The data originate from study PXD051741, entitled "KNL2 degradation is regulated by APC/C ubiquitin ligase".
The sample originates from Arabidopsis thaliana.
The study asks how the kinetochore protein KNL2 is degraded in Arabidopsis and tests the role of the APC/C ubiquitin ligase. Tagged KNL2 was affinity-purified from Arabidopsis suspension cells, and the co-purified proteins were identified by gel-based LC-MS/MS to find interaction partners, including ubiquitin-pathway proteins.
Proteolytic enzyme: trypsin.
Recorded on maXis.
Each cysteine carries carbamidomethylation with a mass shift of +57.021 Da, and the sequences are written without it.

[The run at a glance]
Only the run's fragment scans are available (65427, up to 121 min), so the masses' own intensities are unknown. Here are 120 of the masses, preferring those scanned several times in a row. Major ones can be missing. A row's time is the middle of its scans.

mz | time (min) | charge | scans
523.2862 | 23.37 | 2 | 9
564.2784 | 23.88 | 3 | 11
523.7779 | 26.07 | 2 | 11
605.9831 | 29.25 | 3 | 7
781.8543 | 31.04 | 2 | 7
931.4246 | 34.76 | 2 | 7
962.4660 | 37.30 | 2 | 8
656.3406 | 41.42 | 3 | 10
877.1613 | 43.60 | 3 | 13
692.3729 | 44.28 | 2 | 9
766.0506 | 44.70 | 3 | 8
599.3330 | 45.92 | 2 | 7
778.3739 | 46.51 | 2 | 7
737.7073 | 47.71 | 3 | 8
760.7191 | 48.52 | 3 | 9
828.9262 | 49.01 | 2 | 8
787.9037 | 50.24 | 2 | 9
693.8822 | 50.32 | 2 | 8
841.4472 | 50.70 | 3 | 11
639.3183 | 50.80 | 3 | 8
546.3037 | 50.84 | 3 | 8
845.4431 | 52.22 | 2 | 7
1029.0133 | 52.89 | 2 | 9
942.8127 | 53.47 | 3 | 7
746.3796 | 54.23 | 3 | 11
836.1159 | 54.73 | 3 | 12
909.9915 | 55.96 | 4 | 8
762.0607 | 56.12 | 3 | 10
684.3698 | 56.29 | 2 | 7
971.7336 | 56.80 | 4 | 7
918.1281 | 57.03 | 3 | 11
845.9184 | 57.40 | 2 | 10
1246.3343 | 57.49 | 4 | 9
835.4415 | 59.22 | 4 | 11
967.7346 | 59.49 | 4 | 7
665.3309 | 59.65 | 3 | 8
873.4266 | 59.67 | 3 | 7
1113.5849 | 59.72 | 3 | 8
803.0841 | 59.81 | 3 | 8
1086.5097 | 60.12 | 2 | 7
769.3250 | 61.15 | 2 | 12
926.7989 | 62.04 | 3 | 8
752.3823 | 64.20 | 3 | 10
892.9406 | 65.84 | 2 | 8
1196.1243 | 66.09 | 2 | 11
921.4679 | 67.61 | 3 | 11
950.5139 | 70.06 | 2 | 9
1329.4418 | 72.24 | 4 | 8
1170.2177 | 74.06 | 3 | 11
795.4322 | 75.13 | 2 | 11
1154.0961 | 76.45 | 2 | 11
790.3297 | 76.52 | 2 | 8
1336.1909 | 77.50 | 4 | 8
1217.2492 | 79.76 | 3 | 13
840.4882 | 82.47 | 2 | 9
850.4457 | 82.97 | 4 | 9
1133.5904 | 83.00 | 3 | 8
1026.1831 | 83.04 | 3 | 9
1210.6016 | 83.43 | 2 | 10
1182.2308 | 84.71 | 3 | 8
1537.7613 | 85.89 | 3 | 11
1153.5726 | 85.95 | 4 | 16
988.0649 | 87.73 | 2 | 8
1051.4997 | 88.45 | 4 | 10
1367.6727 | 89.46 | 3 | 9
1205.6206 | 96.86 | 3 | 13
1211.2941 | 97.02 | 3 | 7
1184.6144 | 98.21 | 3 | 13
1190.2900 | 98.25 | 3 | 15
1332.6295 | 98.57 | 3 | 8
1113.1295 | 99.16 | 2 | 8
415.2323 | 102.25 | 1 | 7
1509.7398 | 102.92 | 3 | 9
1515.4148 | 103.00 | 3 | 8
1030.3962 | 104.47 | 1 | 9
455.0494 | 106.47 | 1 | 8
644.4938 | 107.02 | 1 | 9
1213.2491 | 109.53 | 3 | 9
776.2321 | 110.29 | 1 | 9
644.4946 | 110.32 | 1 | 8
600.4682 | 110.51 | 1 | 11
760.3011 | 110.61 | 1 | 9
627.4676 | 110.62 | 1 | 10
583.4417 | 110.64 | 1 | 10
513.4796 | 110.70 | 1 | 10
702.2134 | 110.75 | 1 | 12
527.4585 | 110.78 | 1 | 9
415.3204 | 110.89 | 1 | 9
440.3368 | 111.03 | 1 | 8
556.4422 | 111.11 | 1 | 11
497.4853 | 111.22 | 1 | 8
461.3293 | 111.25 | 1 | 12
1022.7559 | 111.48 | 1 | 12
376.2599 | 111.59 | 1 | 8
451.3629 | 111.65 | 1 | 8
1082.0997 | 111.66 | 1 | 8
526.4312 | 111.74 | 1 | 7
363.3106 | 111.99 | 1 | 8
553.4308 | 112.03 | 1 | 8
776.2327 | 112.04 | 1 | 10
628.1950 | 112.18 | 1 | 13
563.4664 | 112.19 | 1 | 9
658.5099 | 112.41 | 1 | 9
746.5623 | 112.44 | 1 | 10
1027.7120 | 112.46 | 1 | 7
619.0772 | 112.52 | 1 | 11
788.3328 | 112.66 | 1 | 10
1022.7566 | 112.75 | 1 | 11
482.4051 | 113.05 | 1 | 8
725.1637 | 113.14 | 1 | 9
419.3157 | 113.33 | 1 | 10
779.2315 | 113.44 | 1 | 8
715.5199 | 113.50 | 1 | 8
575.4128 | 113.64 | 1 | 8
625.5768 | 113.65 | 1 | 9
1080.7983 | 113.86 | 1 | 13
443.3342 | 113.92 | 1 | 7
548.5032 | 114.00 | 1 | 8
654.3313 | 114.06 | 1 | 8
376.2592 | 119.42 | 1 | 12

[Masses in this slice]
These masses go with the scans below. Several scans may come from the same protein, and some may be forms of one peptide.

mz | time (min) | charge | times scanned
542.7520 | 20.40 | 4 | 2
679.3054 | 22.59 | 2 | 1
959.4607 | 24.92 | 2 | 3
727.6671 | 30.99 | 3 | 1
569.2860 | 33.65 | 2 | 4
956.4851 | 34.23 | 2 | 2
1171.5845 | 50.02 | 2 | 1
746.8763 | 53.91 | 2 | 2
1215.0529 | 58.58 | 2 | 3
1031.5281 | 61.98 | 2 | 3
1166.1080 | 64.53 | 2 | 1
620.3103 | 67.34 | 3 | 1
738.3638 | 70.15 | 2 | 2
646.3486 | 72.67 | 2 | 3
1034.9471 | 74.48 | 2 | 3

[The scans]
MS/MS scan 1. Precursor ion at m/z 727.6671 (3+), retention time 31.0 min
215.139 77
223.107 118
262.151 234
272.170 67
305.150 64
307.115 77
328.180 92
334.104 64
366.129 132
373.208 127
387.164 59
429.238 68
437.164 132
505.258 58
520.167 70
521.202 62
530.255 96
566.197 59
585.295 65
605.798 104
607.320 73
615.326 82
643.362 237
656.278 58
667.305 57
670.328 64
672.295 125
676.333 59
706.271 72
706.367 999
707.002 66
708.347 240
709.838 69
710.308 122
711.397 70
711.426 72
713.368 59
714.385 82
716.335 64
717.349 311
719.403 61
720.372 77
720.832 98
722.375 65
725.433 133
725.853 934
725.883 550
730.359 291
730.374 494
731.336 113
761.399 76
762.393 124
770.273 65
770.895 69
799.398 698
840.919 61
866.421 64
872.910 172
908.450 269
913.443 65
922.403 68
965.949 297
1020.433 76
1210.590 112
Sequences that fit:
1. SYDAM[+15.9949]GEPTGAIDNRPIDSR	90%
Ions assigned: [(706.367, "y13²⁺"), (799.398, "y15²⁺"), (965.949, "y18²⁺"), (908.450, "y17²⁺"), (262.151, "y2"), (872.910, "y16²⁺"), (437.164, "b4"), (366.129, "b3"), (223.107, "a2"), (607.320, "y11²⁺"), (706.271, "b7-CH4SO"), (770.895, "y14²⁺"), (429.238, "y7²⁺"), (770.273, "b7"), (334.104, "int. DAM[+15.9949]"), (840.919, "y16-CH4SO²⁺"), (566.197, "b5-H2O")]

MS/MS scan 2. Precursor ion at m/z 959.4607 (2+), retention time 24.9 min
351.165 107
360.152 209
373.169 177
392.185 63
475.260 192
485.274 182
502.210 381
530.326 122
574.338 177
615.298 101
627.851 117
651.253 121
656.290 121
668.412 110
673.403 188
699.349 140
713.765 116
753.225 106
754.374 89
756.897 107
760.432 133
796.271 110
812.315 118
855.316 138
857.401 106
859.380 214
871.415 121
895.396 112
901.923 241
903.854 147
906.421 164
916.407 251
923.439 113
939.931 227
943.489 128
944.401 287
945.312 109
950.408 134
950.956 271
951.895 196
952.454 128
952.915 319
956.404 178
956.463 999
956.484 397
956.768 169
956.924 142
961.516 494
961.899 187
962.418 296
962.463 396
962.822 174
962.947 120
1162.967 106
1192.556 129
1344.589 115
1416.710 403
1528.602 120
Sequences that fit:
1. DKEEPQSESQSVVSNVR	90%
Ions assigned: [(1416.710, "y13"), (502.210, "b4"), (950.956, "precursor-NH3²⁺"), (475.260, "y4"), (673.403, "y6"), (574.338, "y5"), (373.169, "b3"), (760.432, "y7"), (1344.589, "b12")]

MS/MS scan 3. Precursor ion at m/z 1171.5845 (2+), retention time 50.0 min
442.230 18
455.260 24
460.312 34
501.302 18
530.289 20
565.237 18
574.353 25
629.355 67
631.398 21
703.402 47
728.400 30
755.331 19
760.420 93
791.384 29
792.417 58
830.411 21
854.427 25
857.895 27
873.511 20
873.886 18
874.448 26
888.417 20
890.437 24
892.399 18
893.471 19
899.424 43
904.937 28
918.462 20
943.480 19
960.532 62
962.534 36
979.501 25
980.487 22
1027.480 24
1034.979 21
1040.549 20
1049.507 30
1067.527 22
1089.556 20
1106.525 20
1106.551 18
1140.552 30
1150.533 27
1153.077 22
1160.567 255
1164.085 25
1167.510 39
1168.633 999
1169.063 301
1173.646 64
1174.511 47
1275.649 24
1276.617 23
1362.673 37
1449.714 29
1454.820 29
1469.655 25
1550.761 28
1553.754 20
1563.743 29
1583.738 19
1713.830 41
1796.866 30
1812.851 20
Sequences that fit:
1. IISSEVYTSSGEESLGENSLLK	99%
Ions assigned: [(760.420, "y7"), (629.355, "b6"), (960.532, "y9"), (792.417, "b7"), (703.402, "y6"), (1713.830, "y16"), (1362.673, "y13"), (460.312, "y4"), (1049.507, "b10-H2O"), (1449.714, "y14"), (1550.761, "y15"), (574.353, "y5"), (1469.655, "b14"), (1275.649, "y12"), (1067.527, "b10"), (980.487, "b9"), (530.289, "b5"), (1106.525, "b11-H2O"), (873.511, "y8"), (1812.851, "y17"), (893.471, "b8")]

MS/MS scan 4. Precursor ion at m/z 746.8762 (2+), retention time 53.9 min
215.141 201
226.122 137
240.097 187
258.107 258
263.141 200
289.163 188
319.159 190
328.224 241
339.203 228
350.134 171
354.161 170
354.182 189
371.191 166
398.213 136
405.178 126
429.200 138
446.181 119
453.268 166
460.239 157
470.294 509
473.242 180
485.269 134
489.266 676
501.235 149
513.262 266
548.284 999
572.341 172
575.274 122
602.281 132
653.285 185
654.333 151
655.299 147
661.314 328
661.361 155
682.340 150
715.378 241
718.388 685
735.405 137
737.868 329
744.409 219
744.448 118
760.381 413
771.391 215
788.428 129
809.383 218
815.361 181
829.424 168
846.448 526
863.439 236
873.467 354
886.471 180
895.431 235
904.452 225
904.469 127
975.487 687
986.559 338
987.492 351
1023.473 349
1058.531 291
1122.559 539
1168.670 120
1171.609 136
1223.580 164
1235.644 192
Sequences that fit:
1. QELFEQGLPFER	99%
Ions assigned: [(548.284, "y4"), (975.487, "y8"), (718.388, "y6"), (1122.559, "y9"), (846.448, "y7"), (737.868, "precursor-H2O²⁺"), (258.107, "b2"), (1235.644, "y10"), (240.097, "b2-H2O"), (815.361, "b7-NH3"), (829.424, "y7-NH3"), (371.191, "b3"), (661.361, "y5"), (501.235, "b4-NH3"), (405.178, "int. FEQ")]

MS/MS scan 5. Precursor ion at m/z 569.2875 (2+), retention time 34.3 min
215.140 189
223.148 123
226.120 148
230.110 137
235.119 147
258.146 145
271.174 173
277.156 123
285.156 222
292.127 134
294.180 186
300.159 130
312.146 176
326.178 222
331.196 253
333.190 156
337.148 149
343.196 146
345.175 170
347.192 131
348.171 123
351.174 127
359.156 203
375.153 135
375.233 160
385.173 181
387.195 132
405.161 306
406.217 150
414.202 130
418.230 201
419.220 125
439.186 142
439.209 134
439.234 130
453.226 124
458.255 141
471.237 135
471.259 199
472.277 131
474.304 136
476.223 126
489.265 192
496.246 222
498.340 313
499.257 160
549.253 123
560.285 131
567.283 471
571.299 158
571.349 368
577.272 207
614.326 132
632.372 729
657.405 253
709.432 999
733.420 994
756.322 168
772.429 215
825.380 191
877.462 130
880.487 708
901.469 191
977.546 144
Sequences that fit:
1. CPFTGTVSIR	80%
Ions assigned: [(733.420, "y7"), (632.372, "y6"), (880.487, "y8"), (405.161, "b3"), (489.265, "y9²⁺"), (271.174, "y2-NH3"), (345.175, "int. GTVS"), (375.233, "y3"), (258.146, "int. GTV"), (977.546, "y9"), (474.304, "y4"), (560.285, "precursor-H2O²⁺")]

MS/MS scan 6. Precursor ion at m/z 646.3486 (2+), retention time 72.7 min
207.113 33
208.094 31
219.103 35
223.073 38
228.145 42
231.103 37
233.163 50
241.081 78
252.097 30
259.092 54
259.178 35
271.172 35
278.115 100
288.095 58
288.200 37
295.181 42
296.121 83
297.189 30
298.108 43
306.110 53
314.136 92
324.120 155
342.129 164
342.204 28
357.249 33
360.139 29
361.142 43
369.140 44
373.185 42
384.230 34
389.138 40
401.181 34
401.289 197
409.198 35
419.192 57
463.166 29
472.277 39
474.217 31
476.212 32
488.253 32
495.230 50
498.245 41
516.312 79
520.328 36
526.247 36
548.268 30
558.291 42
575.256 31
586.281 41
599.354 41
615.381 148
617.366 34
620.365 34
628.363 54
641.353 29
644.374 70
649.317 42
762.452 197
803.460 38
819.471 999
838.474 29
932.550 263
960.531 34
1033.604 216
Sequences that fit:
1. [+42.0106]-ESTLGFVDLLR	85%
Ions assigned: [(819.471, "y7"), (932.550, "y8"), (1033.604, "y9"), (762.452, "y6"), (401.289, "y3"), (342.129, "b3-H2O"), (615.381, "y5"), (516.312, "y4"), (241.081, "b2-H2O"), (419.192, "int. GFVD"), (259.092, "b2"), (288.200, "y2"), (271.172, "y2-NH3"), (360.139, "b3"), (342.204, "int. DLL")]

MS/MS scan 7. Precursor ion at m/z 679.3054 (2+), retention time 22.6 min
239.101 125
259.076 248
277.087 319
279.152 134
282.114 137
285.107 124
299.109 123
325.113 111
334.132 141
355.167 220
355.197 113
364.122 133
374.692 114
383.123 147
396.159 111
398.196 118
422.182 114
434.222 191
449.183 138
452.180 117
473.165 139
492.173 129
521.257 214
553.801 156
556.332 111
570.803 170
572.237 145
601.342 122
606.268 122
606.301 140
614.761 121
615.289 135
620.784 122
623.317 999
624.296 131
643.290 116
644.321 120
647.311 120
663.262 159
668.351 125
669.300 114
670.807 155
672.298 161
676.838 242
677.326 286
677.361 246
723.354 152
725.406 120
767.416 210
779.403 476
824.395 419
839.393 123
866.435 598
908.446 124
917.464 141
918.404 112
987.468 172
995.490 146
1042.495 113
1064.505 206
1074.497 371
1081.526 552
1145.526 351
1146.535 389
Sequences that fit:
1. M[+15.9949]ESQSGVPTSYR	90%
Ions assigned: [(623.317, "y5"), (866.435, "y8"), (1081.526, "y10"), (779.403, "y7"), (277.087, "b2"), (259.076, "b2-H2O"), (1064.505, "y10-NH3"), (364.122, "b3"), (492.173, "b4"), (647.311, "precursor-CH4SO²⁺"), (355.197, "int. GVPT")]
Further peaks fit a co-eluting peptide: IVASYTTTSGETK/2 at m/z 679.35, with y4 434.222, y5 521.257, y7 723.354, y8 824.395, y10 1074.497, y11 1145.526

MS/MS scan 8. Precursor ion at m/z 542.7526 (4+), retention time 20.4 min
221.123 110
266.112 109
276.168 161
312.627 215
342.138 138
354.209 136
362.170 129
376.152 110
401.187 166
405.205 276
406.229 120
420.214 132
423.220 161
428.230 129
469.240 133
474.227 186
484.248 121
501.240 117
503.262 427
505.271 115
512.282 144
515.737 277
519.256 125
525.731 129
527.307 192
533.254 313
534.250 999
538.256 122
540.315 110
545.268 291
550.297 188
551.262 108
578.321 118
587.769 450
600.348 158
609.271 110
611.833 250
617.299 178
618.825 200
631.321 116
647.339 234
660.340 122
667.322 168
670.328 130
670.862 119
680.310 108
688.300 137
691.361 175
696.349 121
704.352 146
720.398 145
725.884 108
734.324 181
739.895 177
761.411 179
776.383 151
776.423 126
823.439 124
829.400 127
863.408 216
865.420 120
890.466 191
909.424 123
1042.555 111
Sequences that fit:
1. TESAHAHISNQESELEETR	90%
Ions assigned: [(534.250, "y4"), (515.737, "b10-H2O²⁺"), (405.205, "y3"), (647.339, "y5"), (863.408, "y7"), (734.324, "b7"), (276.168, "y2"), (776.383, "y6"), (688.300, "b13-NH3²⁺"), (829.400, "b8-H2O"), (538.256, "precursor-H2O⁴⁺"), (609.271, "y10-NH3²⁺")]

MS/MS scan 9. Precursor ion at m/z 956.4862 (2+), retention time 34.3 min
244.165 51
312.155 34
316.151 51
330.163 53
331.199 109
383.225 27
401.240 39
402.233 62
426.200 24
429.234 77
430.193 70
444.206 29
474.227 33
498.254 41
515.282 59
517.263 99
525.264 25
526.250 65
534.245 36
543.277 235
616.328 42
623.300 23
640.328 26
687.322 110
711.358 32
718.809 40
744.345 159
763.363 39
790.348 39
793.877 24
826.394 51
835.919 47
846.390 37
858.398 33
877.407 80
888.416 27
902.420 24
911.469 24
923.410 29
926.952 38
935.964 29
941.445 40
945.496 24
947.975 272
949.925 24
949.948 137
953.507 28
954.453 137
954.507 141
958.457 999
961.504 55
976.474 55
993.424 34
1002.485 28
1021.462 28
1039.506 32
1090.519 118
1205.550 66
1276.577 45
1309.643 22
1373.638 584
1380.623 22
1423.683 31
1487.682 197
Sequences that fit:
1. QLHYQQILQGQTPDSR	90%
Ions assigned: [(947.975, "precursor-NH3²⁺"), (835.919, "y14²⁺"), (474.227, "y4"), (711.358, "b12-NH3²⁺"), (888.416, "y8"), (911.469, "b7")]

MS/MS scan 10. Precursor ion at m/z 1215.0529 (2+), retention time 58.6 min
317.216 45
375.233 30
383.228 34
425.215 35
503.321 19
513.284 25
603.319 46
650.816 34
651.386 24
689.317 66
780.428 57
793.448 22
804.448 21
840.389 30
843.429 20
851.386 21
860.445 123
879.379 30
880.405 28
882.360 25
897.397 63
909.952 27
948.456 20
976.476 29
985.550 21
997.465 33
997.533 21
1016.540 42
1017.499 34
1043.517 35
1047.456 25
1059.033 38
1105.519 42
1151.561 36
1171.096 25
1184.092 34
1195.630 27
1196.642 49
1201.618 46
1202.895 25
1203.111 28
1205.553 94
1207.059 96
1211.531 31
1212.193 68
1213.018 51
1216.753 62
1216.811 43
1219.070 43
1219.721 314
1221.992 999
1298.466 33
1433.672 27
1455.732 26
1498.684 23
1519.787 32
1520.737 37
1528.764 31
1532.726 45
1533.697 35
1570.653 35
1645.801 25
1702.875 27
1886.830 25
Sequences that fit: no reliable match

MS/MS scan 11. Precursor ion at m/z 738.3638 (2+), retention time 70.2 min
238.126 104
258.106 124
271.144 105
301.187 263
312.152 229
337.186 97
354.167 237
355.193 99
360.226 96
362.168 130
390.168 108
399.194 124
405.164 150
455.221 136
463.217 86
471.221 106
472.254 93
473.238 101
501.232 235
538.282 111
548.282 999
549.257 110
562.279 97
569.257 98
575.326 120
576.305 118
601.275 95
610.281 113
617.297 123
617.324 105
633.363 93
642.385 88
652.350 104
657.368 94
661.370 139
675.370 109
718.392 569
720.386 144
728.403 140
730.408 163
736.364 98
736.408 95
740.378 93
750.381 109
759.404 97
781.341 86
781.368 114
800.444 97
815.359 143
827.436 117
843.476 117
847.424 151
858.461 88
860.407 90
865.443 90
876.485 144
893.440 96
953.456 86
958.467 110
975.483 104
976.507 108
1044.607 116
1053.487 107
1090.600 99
Relative to scan 4, this peptide measures about 17.02 Da lighter. Shared peaks include scan 4's y4, y5, y6 and y8. Shifted by that mass: that scan's b3 to 354.167.
Sequences that fit:
1. [-17.0265]-QELFEQGLPFER	85%
Ions assigned: [(548.282, "y4"), (718.392, "y6"), (354.167, "b3"), (501.232, "b4"), (815.359, "b7"), (661.370, "y5"), (958.467, "y8-NH3"), (975.483, "y8"), (473.238, "a4")]

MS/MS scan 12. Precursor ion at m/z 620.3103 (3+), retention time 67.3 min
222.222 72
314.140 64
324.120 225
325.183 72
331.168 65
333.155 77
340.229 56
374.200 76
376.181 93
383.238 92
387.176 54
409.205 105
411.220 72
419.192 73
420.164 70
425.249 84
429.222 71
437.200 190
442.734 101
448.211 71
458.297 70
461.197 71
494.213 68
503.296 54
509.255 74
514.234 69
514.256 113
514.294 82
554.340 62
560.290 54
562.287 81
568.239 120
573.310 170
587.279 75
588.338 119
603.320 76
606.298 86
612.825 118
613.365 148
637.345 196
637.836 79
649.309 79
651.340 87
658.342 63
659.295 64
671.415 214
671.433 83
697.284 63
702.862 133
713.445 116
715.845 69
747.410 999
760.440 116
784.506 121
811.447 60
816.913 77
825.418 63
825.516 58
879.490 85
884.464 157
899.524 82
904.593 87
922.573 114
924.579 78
Sequences that fit:
1. EPDLMELFHPFGAVTR	90%
Ions assigned: [(747.410, "y7"), (324.120, "b3-H2O"), (637.345, "y11²⁺"), (437.200, "b4-H2O"), (884.464, "y8"), (702.862, "y12²⁺"), (568.239, "b5-H2O"), (442.734, "y8²⁺"), (816.913, "y14²⁺"), (314.140, "a3"), (697.284, "b6-H2O"), (503.296, "y5")]

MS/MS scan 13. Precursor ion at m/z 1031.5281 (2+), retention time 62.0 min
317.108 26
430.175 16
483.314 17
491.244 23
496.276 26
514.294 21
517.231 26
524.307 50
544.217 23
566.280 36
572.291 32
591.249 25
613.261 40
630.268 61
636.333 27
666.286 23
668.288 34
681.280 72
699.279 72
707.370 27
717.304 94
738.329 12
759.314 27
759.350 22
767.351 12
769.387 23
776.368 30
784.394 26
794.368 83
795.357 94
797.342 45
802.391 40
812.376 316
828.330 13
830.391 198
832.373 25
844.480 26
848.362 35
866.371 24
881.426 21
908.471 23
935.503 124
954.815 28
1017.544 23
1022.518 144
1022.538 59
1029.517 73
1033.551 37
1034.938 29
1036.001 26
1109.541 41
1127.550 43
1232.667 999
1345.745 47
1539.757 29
Sequences that fit:
1. ELASDNSIPLSPQWLYTK	90%
Ions assigned: [(1232.667, "y10"), (812.376, "b8-H2O"), (830.391, "b8"), (1022.518, "precursor-H2O²⁺"), (935.503, "y7"), (717.304, "b7"), (630.268, "b6"), (1022.538, "y8"), (524.307, "y4"), (1345.745, "y11"), (1127.550, "b11"), (1109.541, "b11-H2O"), (802.391, "a8"), (317.108, "int. SDN")]

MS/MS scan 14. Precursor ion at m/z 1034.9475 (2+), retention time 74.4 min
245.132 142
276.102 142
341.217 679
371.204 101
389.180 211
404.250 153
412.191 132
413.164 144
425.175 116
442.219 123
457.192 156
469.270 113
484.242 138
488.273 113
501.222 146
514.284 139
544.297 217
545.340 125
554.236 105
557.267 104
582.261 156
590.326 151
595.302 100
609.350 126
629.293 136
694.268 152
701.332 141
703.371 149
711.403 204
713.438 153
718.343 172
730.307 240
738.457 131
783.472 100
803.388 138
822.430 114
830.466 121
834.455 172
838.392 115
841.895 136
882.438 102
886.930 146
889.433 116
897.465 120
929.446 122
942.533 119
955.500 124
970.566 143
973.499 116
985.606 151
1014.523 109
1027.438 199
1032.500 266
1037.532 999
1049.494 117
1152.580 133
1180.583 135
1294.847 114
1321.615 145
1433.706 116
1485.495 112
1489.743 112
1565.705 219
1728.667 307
Sequences that fit:
1. WGEMDEDDDFDFLLPPK	60%
Ions assigned: [(341.217, "y3"), (1728.667, "b14"), (1565.705, "y13"), (1321.615, "y11"), (595.302, "y10-NH3²⁺")]

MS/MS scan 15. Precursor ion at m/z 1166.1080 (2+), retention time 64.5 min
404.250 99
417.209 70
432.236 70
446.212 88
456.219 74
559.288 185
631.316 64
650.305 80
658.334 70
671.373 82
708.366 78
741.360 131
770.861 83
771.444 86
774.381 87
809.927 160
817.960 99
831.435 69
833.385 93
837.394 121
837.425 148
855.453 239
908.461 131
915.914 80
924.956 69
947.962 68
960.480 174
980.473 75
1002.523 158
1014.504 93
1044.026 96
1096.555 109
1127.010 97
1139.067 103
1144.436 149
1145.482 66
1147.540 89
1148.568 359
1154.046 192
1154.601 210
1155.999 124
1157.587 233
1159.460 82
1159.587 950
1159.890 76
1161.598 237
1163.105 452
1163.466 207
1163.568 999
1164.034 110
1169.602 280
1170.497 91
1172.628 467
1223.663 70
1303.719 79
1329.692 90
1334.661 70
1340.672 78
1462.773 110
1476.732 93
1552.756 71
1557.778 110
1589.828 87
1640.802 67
Sequences that fit:
1. VQELTGNIFGLPTDEIEASAVK	60%
Ions assigned: [(1159.587, "y11"), (1172.628, "b11"), (855.453, "b8"), (1157.587, "precursor-NH3²⁺"), (1154.601, "b11-H2O"), (1002.523, "b9"), (404.250, "y4"), (1044.026, "y20-NH3²⁺"), (1476.732, "y14"), (1329.692, "y13"), (1589.828, "y15")]

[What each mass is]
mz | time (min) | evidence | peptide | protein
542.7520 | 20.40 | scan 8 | TESAHAHISNQESELEETR | GYF domain-containing protein (F4I983)
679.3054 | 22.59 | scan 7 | M[+15.9949]ESQSGVPTSYR | GYF domain-containing protein (F4I983)
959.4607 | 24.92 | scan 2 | DKEEPQSESQSVVSNVR | GYF domain-containing protein (F4I983)
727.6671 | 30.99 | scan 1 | SYDAM[+15.9949]GEPTGAIDNRPIDSR | GYF domain-containing protein (F4I983)
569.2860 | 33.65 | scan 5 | CPFTGTVSIR (uncertain) | RPS11A (or a close relative), if the peptide is right
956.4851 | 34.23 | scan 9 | QLHYQQILQGQTPDSR | GYF domain-containing protein (F4I983)
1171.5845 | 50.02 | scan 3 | IISSEVYTSSGEESLGENSLLK | GYF domain-containing protein (F4I983)
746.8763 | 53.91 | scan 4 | QELFEQGLPFER | GYF domain-containing protein (F4I983)
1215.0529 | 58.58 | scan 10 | unassigned | -
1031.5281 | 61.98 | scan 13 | ELASDNSIPLSPQWLYTK | GYF domain-containing protein (F4I983)
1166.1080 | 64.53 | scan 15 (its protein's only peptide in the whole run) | VQELTGNIFGLPTDEIEASAVK (uncertain) | NAA25, if the peptide is right (rests on one peptide)
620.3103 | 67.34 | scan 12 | EPDLMELFHPFGAVTR | Eukaryotic translation initiation factor 3 subunit G (Q9C5Y9)
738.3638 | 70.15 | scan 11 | [-17.0265]-QELFEQGLPFER | GYF domain-containing protein (F4I983)
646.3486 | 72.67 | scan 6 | [+42.0106]-ESTLGFVDLLR | rbcL
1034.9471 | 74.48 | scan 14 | WGEMDEDDDFDFLLPPK (uncertain) | Eukaryotic translation initiation factor 3 subunit G (Q9C5Y9), if the peptide is right

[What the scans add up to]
- Scans 1, 2, 3, 4, 7, 8, 9, 11 and 13: 8 peptides of GYF domain-containing protein (At1g24300, F4I983). These scans cover residues 23-40, 177-193, 212-223, 334-355, 535-553, 699-718, 847-862 and 1044-1055 of its 1495 residues.